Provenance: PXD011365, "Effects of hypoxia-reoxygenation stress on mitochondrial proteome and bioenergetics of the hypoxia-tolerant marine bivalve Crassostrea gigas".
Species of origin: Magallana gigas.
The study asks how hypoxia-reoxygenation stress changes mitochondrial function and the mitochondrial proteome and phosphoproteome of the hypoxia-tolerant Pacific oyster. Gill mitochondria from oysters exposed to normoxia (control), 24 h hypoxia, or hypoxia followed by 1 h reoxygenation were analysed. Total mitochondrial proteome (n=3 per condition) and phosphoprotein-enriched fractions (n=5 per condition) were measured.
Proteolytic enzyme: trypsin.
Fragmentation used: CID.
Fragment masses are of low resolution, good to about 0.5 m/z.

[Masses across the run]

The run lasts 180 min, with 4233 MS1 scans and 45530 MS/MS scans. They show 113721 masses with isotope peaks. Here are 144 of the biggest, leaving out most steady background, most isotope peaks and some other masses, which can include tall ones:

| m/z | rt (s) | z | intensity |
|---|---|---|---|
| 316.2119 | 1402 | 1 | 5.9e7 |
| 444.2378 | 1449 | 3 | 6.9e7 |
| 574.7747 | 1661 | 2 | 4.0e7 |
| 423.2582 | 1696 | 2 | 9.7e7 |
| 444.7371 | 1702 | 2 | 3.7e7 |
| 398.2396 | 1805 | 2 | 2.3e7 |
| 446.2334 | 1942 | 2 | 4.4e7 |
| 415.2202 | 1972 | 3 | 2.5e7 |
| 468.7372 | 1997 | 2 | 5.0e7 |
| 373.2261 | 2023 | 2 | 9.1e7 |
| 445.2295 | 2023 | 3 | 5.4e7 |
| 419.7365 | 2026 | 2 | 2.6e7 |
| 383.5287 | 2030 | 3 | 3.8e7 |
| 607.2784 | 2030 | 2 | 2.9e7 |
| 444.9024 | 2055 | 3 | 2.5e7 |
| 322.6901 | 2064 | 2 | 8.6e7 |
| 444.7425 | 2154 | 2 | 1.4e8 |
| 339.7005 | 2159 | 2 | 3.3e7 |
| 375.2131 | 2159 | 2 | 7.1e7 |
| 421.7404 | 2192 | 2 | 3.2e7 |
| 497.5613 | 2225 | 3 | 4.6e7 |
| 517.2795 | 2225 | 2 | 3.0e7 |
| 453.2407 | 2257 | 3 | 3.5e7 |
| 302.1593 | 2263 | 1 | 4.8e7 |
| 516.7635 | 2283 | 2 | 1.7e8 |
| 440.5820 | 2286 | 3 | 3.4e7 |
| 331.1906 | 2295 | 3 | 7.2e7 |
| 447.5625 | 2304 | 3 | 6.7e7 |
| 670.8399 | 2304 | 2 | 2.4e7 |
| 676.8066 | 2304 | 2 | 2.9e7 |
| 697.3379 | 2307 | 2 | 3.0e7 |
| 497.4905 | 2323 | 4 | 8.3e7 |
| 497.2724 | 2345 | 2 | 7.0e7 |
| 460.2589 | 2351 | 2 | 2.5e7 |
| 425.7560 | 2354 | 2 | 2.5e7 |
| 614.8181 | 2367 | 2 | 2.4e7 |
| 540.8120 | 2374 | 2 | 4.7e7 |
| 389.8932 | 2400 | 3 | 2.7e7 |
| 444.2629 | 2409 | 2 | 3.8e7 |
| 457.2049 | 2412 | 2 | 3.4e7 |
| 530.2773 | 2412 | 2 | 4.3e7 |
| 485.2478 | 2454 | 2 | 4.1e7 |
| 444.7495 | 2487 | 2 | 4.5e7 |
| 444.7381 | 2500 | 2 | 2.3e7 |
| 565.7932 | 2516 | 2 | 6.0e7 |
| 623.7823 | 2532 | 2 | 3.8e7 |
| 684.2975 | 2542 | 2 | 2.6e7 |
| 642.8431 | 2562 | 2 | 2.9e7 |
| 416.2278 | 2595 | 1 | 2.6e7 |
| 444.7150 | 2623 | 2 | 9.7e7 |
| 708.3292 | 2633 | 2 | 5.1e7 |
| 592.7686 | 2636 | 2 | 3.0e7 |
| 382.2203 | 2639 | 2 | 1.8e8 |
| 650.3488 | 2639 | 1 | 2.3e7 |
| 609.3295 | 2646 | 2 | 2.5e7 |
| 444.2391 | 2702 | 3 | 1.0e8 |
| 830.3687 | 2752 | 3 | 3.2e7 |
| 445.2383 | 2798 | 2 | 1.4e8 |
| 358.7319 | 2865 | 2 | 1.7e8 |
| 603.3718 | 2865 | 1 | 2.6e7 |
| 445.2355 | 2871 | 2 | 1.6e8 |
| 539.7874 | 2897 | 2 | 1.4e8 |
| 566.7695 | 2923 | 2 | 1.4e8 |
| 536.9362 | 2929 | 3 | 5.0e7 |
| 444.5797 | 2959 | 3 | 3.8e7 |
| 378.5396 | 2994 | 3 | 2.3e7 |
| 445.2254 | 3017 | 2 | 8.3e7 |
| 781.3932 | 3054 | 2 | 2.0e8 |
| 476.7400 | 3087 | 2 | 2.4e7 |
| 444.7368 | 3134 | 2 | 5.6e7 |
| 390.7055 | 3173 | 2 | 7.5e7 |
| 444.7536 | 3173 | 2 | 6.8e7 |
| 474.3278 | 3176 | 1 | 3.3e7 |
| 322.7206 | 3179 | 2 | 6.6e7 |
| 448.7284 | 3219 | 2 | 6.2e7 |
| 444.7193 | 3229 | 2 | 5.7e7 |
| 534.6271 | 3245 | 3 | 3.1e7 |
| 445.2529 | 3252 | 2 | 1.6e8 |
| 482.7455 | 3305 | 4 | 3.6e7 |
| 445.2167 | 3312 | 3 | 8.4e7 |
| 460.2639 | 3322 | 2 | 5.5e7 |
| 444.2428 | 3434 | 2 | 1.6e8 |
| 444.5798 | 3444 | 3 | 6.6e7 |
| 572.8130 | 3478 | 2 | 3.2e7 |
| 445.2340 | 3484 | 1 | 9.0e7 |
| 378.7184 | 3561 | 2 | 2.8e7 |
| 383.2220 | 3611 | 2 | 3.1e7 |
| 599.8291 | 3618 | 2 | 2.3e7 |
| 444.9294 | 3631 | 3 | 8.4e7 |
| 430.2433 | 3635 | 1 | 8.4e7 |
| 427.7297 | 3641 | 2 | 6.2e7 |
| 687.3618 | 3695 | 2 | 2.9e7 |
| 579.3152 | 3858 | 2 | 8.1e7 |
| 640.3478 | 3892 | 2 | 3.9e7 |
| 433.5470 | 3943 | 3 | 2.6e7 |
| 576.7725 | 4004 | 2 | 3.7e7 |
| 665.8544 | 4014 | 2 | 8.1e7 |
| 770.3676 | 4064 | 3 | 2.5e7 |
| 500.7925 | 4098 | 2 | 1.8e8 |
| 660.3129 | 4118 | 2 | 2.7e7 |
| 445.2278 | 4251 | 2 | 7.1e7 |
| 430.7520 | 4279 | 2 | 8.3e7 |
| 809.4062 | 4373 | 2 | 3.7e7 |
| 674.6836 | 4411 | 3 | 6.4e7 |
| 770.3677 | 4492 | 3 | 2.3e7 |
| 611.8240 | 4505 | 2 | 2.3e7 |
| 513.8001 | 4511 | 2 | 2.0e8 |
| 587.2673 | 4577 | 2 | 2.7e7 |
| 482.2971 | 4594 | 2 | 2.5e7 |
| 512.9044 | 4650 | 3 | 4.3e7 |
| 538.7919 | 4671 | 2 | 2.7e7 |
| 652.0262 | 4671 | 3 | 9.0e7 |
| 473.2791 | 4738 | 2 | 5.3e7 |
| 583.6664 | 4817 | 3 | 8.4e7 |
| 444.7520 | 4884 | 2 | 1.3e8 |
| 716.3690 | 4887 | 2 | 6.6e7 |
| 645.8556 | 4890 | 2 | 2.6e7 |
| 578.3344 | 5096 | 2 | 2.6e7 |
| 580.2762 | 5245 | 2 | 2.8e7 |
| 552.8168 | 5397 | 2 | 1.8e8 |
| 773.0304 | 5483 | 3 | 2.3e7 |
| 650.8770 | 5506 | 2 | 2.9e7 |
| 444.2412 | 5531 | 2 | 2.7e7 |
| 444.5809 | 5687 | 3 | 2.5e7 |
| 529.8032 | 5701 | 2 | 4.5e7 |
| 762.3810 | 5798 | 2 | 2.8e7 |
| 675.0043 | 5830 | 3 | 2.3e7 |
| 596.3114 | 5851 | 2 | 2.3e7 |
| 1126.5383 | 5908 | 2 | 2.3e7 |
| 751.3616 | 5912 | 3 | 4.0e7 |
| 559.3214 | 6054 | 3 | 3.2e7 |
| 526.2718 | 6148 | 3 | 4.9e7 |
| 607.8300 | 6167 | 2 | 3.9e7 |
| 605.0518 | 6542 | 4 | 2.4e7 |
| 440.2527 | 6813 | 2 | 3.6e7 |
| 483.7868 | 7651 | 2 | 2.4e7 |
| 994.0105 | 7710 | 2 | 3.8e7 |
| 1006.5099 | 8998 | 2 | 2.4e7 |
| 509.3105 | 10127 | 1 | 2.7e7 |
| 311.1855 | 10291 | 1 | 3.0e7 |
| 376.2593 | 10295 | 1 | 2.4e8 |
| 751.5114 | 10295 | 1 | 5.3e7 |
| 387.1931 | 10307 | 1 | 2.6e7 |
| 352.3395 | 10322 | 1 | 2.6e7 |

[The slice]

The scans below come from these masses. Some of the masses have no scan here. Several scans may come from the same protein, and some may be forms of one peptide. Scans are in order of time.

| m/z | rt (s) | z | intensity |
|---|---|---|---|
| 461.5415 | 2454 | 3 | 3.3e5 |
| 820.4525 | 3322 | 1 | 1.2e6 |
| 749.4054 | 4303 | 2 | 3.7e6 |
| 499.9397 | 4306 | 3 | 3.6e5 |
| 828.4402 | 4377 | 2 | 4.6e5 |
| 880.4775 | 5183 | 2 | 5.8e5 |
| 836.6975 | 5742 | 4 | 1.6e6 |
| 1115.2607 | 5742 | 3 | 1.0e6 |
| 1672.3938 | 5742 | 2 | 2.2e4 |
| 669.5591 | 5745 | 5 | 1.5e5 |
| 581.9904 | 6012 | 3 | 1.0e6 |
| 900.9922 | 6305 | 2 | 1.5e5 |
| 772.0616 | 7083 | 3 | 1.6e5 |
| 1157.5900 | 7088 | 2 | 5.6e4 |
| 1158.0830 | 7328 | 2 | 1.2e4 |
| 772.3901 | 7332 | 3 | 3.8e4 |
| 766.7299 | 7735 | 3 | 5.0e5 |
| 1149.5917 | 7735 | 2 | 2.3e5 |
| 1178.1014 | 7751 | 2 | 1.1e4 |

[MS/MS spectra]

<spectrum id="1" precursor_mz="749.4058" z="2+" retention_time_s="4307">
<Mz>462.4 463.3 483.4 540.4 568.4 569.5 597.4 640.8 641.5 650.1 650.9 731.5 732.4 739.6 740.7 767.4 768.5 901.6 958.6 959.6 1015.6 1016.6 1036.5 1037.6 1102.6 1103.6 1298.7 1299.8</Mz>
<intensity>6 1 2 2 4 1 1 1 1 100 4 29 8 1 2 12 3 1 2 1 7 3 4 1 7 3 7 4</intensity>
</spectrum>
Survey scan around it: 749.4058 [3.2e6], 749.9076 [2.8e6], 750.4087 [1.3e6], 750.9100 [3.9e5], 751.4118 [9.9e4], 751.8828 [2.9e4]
What each peak is: [(462.4, "y4"), (463.3, "y4 isotope"), (650.1, "y14^2"), (731.5, "y7"), (732.4, "y7 isotope"), (767.4, "b9"), (768.5, "b9 isotope"), (958.6, "y10"), (959.6, "y10 isotope"), (1015.6, "y11"), (1016.6, "y11 isotope"), (1036.5, "b12"), (1037.6, "b12 isotope"), (1102.6, "y12"), (1103.6, "y12 isotope"), (1298.7, "y14"), (1299.8, "y14 isotope")]
Best hit: AQPVSGGGIPATPFAK, probability 90%
Source protein: Acetyltransferase component of pyruvate dehydrogenase complex (A0A8W8MV80, Magallana gigas)

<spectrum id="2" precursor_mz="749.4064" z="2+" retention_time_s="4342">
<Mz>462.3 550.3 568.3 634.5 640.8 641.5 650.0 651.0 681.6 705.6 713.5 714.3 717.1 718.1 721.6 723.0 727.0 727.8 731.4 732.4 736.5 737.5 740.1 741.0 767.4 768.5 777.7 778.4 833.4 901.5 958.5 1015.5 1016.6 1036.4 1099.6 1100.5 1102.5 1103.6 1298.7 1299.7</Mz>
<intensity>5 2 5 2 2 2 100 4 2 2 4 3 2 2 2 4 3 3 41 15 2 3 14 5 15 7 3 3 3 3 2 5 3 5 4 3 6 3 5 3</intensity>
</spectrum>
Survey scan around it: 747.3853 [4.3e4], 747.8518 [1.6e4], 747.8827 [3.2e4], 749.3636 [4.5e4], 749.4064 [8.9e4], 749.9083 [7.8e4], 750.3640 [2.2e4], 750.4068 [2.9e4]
The same precursor as scan 1. Recurring here: scan 1's b12, y4, y7, y10, y11, y12, y14 and y14^2.
What each peak is: [(462.3, "y4"), (634.5, "y6"), (650.0, "y14^2"), (731.4, "y7"), (732.4, "y7 isotope"), (740.1, "p-H2O^2"), (767.4, "b9"), (768.5, "b9 isotope"), (901.5, "y9"), (958.5, "y10"), (1015.5, "y11"), (1016.6, "y11 isotope"), (1036.4, "b12"), (1102.5, "y12"), (1103.6, "y12 isotope"), (1298.7, "y14"), (1299.7, "y14 isotope")]
Best hit: AQPVSGGGIPATPFAK, probability 99%
Source protein: Acetyltransferase component of pyruvate dehydrogenase complex (A0A8W8MV80, Magallana gigas)

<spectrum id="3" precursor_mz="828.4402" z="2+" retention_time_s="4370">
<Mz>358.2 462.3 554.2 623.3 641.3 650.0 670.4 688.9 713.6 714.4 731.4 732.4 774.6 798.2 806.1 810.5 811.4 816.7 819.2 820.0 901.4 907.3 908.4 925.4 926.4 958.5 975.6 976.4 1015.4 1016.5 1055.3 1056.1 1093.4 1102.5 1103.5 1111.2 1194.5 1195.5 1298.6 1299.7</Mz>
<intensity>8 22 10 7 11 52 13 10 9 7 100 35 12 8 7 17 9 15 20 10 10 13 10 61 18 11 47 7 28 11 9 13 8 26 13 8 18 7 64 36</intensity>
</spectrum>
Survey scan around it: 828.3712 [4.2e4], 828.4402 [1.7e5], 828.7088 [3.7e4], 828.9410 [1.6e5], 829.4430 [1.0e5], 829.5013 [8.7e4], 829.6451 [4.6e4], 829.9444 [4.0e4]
Compared with scan 2, this peptide measures about 158.07 Da heavier. Recurring here: that scan's y4, y7, y9, y10, y11, y12, y14 and y14^2. Shifted by that mass: that scan's b9 to 925.4 (b11 here), b12 to 1194.5 (b14 here).
What each peak is: [(358.2, "b4"), (462.3, "y4"), (554.2, "b6"), (623.3, "b7-H2O"), (641.3, "b7"), (650.0, "y14^2"), (670.4, "a8"), (731.4, "y7"), (732.4, "y7 isotope"), (819.2, "p-H2O^2"), (901.4, "y9"), (907.3, "b11-H2O"), (925.4, "b11"), (926.4, "b11 isotope"), (958.5, "y10"), (1015.4, "y11"), (1016.5, "y11 isotope"), (1093.4, "b13"), (1102.5, "y12"), (1103.5, "y12 isotope"), (1194.5, "b14"), (1195.5, "b14 isotope"), (1298.6, "y14"), (1299.7, "y14 isotope")]
Best hit: ASAQPVSGGGIPATPFAK, probability 99%
Source protein: Acetyltransferase component of pyruvate dehydrogenase complex (A0A8W8MV80, Magallana gigas)

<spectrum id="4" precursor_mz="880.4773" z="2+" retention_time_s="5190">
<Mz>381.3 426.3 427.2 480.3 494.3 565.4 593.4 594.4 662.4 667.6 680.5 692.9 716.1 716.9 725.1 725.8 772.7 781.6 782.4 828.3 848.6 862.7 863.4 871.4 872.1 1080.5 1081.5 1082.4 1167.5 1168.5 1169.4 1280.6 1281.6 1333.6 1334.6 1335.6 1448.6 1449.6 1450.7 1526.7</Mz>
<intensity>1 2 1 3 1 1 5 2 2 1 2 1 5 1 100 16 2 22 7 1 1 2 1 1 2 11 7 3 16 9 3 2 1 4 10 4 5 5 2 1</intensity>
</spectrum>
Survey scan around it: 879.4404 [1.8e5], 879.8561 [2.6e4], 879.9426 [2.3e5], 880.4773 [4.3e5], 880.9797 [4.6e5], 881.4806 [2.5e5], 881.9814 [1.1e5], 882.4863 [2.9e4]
What each peak is: [(480.3, "b5"), (593.4, "b6"), (594.4, "b6 isotope"), (662.4, "b7-H2O"), (680.5, "b7"), (725.1, "y14^2"), (781.6, "y15^2"), (1080.5, "y10"), (1081.5, "y10 isotope"), (1167.5, "y11"), (1168.5, "y11 isotope"), (1280.6, "y12"), (1281.6, "y12 isotope"), (1333.6, "y13-H2O"), (1334.6, "y13-NH3"), (1335.6, "y13-NH3 isotope"), (1448.6, "y14"), (1449.6, "y14 isotope"), (1526.7, "b15")]
Best hit: VVLPALSPTM(+15.99)ETGTISK, probability 90%
Source protein: Acetyltransferase component of pyruvate dehydrogenase complex (A0A8W8MV80, Magallana gigas)

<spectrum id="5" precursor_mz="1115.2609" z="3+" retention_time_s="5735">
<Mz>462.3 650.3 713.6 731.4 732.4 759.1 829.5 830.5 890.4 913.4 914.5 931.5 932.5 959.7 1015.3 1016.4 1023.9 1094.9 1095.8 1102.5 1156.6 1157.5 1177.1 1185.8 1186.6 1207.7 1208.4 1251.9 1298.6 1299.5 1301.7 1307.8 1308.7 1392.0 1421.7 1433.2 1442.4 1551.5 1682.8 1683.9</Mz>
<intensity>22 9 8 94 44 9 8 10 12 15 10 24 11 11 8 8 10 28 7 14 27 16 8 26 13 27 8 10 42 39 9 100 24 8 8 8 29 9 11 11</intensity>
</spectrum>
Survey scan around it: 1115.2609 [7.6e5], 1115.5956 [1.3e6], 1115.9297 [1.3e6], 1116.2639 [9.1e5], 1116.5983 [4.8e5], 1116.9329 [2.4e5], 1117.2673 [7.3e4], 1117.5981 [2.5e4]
Compared with scan 3, this peptide measures about 1687.90 Da heavier. The peaks in common include that scan's y4, y7, y12 and y14.
What each peak is: [(462.3, "y4"), (731.4, "y7"), (732.4, "y7 isotope"), (830.5, "b9"), (913.4, "y20^2 or b10-H2O"), (931.5, "b10"), (932.5, "b10 isotope"), (959.7, "b21^2"), (1023.9, "b22^2"), (1094.9, "y24^2"), (1102.5, "y12"), (1156.6, "b12"), (1157.5, "b12 isotope"), (1298.6, "y14"), (1299.5, "y14 isotope"), (1421.7, "b15")]
Best hit: AATPPPPPTTPQPPAPVAASAQPVSGGGIPATPFAK, probability 90%
Source protein: Acetyltransferase component of pyruvate dehydrogenase complex (A0A8W8MV80, Magallana gigas)

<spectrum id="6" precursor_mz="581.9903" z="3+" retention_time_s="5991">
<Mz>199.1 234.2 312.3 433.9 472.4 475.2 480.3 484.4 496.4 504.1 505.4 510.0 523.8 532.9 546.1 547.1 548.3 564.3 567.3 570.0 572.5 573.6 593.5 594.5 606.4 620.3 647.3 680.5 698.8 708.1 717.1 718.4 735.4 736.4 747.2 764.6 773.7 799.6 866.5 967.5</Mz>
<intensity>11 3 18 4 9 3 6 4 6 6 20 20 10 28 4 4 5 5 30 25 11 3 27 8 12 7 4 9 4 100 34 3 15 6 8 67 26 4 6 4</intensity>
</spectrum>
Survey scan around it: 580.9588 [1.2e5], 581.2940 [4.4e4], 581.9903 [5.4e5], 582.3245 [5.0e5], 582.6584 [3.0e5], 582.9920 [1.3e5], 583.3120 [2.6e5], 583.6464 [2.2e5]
Compared with scan 4, this peptide measures about 15.99 Da lighter. Recurring here: scan 4's b5, b6 and b7. Moved by the same mass, divided by the ion's charge: that scan's y14^2 to 717.1, y15^2 to 773.7.
What each peak is: [(199.1, "b2"), (234.2, "y2"), (312.3, "b3"), (433.9, "y8^2"), (480.3, "b5"), (484.4, "y9^2"), (496.4, "b10-H2O^2"), (505.4, "y5 or b10^2"), (523.8, "y10-H2O^2"), (532.9, "y10^2"), (567.3, "y11-H2O^2"), (570.0, "b11^2"), (593.5, "b6"), (594.5, "b6 isotope"), (606.4, "y6"), (620.3, "b12^2"), (680.5, "b7"), (708.1, "y14-H2O^2"), (717.1, "y14^2"), (718.4, "y7-NH3"), (735.4, "y7"), (736.4, "y7 isotope"), (747.2, "b15-H2O^2"), (764.6, "y15-H2O^2"), (773.7, "y15^2"), (799.6, "b16^2"), (866.5, "y8"), (967.5, "y9")]
Best hit: VVLPALSPTMETGTISK, probability 99%
Source protein: Acetyltransferase component of pyruvate dehydrogenase complex (A0A8W8MV80, Magallana gigas)

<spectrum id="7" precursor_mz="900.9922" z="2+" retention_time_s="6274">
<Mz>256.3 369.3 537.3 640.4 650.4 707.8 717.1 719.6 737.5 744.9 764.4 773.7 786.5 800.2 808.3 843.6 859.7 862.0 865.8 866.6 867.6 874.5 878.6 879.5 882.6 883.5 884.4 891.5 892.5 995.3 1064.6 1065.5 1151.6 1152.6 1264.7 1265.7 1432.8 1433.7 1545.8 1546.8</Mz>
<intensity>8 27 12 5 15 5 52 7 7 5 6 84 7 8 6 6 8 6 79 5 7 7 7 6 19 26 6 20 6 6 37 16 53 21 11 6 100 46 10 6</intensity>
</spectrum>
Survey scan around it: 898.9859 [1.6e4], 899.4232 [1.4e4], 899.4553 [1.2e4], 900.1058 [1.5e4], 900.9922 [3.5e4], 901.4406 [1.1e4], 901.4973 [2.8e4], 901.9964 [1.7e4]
What each peak is: [(256.3, "b2"), (369.3, "b3"), (537.3, "b5"), (650.4, "b6"), (717.1, "y14^2"), (719.6, "b7-H2O"), (737.5, "b7"), (764.4, "y15-H2O^2"), (773.7, "y15^2"), (891.5, "p-H2O^2"), (1064.6, "y10"), (1065.5, "y10 isotope"), (1151.6, "y11"), (1152.6, "y11 isotope"), (1264.7, "y12"), (1265.7, "y12 isotope"), (1432.8, "y14"), (1433.7, "y14 isotope"), (1545.8, "y15"), (1546.8, "y15 isotope")]
Best hit: (+57.02)-VVLPALSPTMETGTISK, probability 40%
Source protein: Acetyltransferase component of pyruvate dehydrogenase complex (A0A8W8MV80, Magallana gigas), if the peptide is right

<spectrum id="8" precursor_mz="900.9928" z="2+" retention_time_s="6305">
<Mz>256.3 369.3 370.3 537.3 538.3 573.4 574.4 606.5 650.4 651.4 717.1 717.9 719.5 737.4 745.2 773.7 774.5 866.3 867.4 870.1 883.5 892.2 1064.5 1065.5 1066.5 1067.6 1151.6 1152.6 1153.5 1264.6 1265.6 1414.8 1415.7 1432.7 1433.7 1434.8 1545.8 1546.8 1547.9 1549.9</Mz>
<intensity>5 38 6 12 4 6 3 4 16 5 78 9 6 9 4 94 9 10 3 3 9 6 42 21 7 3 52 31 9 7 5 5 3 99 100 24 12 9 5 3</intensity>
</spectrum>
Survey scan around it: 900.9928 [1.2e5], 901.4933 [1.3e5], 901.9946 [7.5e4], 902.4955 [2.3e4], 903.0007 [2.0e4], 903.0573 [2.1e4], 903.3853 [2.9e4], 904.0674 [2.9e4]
Compared with scan 6, the neutral mass is about 57.02 Da heavier. The peaks in common include that scan's y6, y8, y14^2 and y15^2. Moved by the same mass: scan 6's b2 to 256.3, b3 to 369.3, b5 to 537.3, b6 to 650.4, b7 to 737.4.
What each peak is: [(256.3, "b2"), (369.3, "b3"), (370.3, "b3 isotope"), (537.3, "b5"), (538.3, "b5 isotope"), (606.5, "y6"), (650.4, "b6"), (651.4, "b6 isotope"), (717.1, "y14^2"), (719.5, "b7-H2O"), (737.4, "b7"), (773.7, "y15^2"), (866.3, "y8"), (867.4, "y8 isotope"), (892.2, "p-H2O^2"), (1064.5, "y10"), (1065.5, "y10 isotope"), (1066.5, "b10"), (1067.6, "b10 isotope"), (1151.6, "y11"), (1152.6, "y11 isotope"), (1264.6, "y12"), (1265.6, "y12 isotope"), (1414.8, "y14-H2O"), (1432.7, "y14"), (1433.7, "y14 isotope"), (1545.8, "y15"), (1546.8, "y15 isotope"), (1549.9, "b15-H2O")]
Best hit: (+57.02)-VVLPALSPTMETGTISK, probability 75%
Source protein: Acetyltransferase component of pyruvate dehydrogenase complex (A0A8W8MV80, Magallana gigas), if the peptide is right

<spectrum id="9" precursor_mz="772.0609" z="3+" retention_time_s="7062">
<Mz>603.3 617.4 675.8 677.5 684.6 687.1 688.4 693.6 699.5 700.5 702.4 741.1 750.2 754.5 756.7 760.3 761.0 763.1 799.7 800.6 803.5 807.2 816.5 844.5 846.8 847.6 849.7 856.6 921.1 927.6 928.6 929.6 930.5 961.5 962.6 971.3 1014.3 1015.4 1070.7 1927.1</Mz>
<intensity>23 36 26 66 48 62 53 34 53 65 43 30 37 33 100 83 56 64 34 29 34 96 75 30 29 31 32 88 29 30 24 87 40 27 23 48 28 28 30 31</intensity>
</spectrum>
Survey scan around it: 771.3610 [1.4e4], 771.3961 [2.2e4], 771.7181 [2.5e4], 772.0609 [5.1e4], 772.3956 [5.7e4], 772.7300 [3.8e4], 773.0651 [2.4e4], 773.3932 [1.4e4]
What each peak is: [(603.3, "b6"), (617.4, "y5"), (677.5, "y13^2"), (684.6, "b15-H2O^2"), (693.6, "b15^2"), (702.4, "b7"), (741.1, "b16-H2O^2"), (750.2, "b16^2"), (756.7, "y15^2"), (803.5, "b8"), (807.2, "y16^2"), (816.5, "y7"), (849.7, "b18^2"), (856.6, "y17^2"), (921.1, "y18-H2O^2"), (929.6, "y8"), (930.5, "y8 isotope"), (961.5, "b10"), (1014.3, "b21^2"), (1070.7, "b22^2")]
Best hit: GVDLAM(+15.99)VTGTGPNGVIQADDVLR, probability 90%
Source protein: Acetyltransferase component of pyruvate dehydrogenase complex (A0A8W8MV80, Magallana gigas)

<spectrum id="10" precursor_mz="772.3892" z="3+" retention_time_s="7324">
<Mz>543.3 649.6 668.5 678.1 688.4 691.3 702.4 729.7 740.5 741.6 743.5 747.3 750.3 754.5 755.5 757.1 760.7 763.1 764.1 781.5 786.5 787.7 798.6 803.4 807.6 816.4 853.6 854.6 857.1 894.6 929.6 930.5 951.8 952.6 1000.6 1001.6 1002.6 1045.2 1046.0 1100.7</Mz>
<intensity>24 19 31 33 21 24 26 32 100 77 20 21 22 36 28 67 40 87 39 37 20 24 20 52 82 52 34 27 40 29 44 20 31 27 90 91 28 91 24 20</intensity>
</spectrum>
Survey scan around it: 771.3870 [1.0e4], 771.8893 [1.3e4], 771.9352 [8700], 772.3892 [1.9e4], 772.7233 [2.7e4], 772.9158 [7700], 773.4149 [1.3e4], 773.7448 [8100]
Relative to scan 9, this peptide measures about 0.98 Da heavier. The peaks in common include scan 9's b7, b8, b16^2, y7, y8, y15^2 and y16^2.
What each peak is: [(543.3, "y10^2"), (649.6, "y12^2"), (678.1, "y13^2"), (688.4, "y6"), (702.4, "b7"), (750.3, "b16^2"), (757.1, "y15^2"), (798.6, "y16-H2O^2 or y7-H2O"), (803.4, "b8"), (807.6, "y16^2"), (816.4, "y7"), (857.1, "y17^2"), (929.6, "y8")]
Best hit: GVDLAM(+15.99)VTGTGPN(+0.98)GVIQADDVLR, probability 85%
Source protein: Acetyltransferase component of pyruvate dehydrogenase complex (A0A8W8MV80, Magallana gigas)

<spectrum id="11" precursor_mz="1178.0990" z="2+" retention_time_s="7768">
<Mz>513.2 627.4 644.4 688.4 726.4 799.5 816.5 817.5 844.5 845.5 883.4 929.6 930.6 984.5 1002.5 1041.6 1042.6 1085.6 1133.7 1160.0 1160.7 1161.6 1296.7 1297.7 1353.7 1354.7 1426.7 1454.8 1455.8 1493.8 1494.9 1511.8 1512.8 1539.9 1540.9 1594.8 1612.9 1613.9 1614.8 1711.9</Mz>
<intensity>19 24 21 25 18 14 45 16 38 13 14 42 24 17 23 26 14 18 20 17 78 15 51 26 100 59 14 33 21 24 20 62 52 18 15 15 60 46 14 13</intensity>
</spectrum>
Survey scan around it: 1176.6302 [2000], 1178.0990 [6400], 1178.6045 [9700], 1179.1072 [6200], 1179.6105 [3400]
Relative to scan 9, this peptide measures about 41.02 Da heavier. Shared peaks include scan 9's y7 and y8. Moved by the same mass: that scan's b6 to 644.4, b8 to 844.5, b10 to 1002.5.
What each peak is: [(513.2, "b5"), (644.4, "b6"), (688.4, "y6"), (726.4, "b7-NH3"), (816.5, "y7"), (817.5, "y7 isotope"), (844.5, "b8"), (845.5, "b8 isotope"), (883.4, "b9-H2O"), (929.6, "y8"), (930.6, "y8 isotope"), (984.5, "b10-H2O"), (1002.5, "b10"), (1041.6, "b11-H2O"), (1042.6, "b11-H2O isotope"), (1085.6, "y10"), (1296.7, "y12"), (1297.7, "y12 isotope"), (1353.7, "y13"), (1354.7, "y13 isotope"), (1426.7, "b15"), (1454.8, "y14"), (1455.8, "y14 isotope"), (1493.8, "y15-H2O"), (1494.9, "y15-H2O isotope"), (1511.8, "y15"), (1512.8, "y15 isotope"), (1539.9, "b16"), (1540.9, "b16 isotope"), (1594.8, "y16-H2O"), (1612.9, "y16"), (1613.9, "y16 isotope"), (1711.9, "y17")]
Best hit: (+57.02)-GVDLAMVTGTGPNGVIQADDVLR, probability 60%
Source protein: Acetyltransferase component of pyruvate dehydrogenase complex (A0A8W8MV80, Magallana gigas), if the peptide is right

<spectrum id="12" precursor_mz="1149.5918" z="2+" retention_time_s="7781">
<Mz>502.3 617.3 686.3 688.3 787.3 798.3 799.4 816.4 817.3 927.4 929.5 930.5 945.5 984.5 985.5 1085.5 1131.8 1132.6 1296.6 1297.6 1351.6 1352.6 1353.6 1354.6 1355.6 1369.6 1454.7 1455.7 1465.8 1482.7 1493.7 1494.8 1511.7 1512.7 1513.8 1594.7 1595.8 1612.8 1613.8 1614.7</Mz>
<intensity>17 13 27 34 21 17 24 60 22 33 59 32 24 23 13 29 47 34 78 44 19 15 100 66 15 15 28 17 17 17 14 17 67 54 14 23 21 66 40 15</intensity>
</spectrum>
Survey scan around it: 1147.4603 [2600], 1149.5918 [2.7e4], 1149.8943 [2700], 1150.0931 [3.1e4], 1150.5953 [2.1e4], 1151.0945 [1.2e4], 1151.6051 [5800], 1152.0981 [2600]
Against scan 9, the neutral mass is about 15.99 Da lighter. Shared peaks include that scan's y5, y7 and y8. Shifted by that mass: that scan's b7 to 686.3, b8 to 787.3, b10 to 945.5.
What each peak is: [(502.3, "y4"), (617.3, "y5"), (686.3, "b7"), (688.3, "y6"), (787.3, "b8"), (798.3, "y7-H2O"), (799.4, "y7-NH3"), (816.4, "y7"), (817.3, "y7 isotope"), (927.4, "b10-H2O"), (929.5, "y8"), (930.5, "y8 isotope"), (945.5, "b10"), (984.5, "b11-H2O"), (985.5, "b11-H2O isotope"), (1085.5, "y10"), (1296.6, "y12"), (1297.6, "y12 isotope"), (1351.6, "b15-H2O"), (1353.6, "y13"), (1354.6, "y13 isotope"), (1369.6, "b15"), (1454.7, "y14"), (1455.7, "y14 isotope"), (1465.8, "b16-NH3"), (1482.7, "b16"), (1493.7, "y15-H2O"), (1494.8, "y15-NH3"), (1511.7, "y15"), (1512.7, "y15 isotope"), (1594.7, "y16-H2O"), (1612.8, "y16"), (1613.8, "y16 isotope")]
Best hit: GVDLAMVTGTGPNGVIQADDVLR, probability 99%
Source protein: Acetyltransferase component of pyruvate dehydrogenase complex (A0A8W8MV80, Magallana gigas)

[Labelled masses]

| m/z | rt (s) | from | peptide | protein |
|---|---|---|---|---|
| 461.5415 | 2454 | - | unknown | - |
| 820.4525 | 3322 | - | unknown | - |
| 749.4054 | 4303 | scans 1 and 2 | AQPVSGGGIPATPFAK | Acetyltransferase component of pyruvate dehydrogenase complex (A0A8W8MV80) |
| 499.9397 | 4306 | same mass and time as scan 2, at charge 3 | AQPVSGGGIPATPFAK | Acetyltransferase component of pyruvate dehydrogenase complex (A0A8W8MV80) |
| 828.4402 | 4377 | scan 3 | ASAQPVSGGGIPATPFAK | Acetyltransferase component of pyruvate dehydrogenase complex (A0A8W8MV80) |
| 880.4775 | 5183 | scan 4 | VVLPALSPTM(+15.99)ETGTISK | Acetyltransferase component of pyruvate dehydrogenase complex (A0A8W8MV80) |
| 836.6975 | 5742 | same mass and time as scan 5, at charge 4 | AATPPPPPTTPQPPAPVAASAQPVSGGGIPATPFAK | Acetyltransferase component of pyruvate dehydrogenase complex (A0A8W8MV80) |
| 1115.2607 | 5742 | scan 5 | AATPPPPPTTPQPPAPVAASAQPVSGGGIPATPFAK | Acetyltransferase component of pyruvate dehydrogenase complex (A0A8W8MV80) |
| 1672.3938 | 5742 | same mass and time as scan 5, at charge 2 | AATPPPPPTTPQPPAPVAASAQPVSGGGIPATPFAK | Acetyltransferase component of pyruvate dehydrogenase complex (A0A8W8MV80) |
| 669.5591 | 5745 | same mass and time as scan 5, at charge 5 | AATPPPPPTTPQPPAPVAASAQPVSGGGIPATPFAK | Acetyltransferase component of pyruvate dehydrogenase complex (A0A8W8MV80) |
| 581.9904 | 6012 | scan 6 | VVLPALSPTMETGTISK | Acetyltransferase component of pyruvate dehydrogenase complex (A0A8W8MV80) |
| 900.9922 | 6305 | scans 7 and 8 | (+57.02)-VVLPALSPTMETGTISK (uncertain) | Acetyltransferase component of pyruvate dehydrogenase complex (A0A8W8MV80), if the peptide is right |
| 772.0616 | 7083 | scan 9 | GVDLAM(+15.99)VTGTGPNGVIQADDVLR | Acetyltransferase component of pyruvate dehydrogenase complex (A0A8W8MV80) |
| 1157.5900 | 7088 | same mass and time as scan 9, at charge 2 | GVDLAM(+15.99)VTGTGPNGVIQADDVLR | Acetyltransferase component of pyruvate dehydrogenase complex (A0A8W8MV80) |
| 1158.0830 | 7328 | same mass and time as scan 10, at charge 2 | GVDLAM(+15.99)VTGTGPN(+0.98)GVIQADDVLR | Acetyltransferase component of pyruvate dehydrogenase complex (A0A8W8MV80) |
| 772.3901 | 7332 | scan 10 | GVDLAM(+15.99)VTGTGPN(+0.98)GVIQADDVLR | Acetyltransferase component of pyruvate dehydrogenase complex (A0A8W8MV80) |
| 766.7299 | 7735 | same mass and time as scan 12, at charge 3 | GVDLAMVTGTGPNGVIQADDVLR | Acetyltransferase component of pyruvate dehydrogenase complex (A0A8W8MV80) |
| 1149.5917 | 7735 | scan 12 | GVDLAMVTGTGPNGVIQADDVLR | Acetyltransferase component of pyruvate dehydrogenase complex (A0A8W8MV80) |
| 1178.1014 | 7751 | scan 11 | (+57.02)-GVDLAMVTGTGPNGVIQADDVLR (uncertain) | Acetyltransferase component of pyruvate dehydrogenase complex (A0A8W8MV80), if the peptide is right |

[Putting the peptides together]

- Scans 1, 2, 3, 4, 5, 6, 9, 10 and 12: 5 peptides of Acetyltransferase component of pyruvate dehydrogenase complex (A0A8W8MV80, Magallana gigas). These scans cover residues 109-125, 232-267 and 274-296 of its 542 residues. Scans 7, 8 and 11 may belong here too.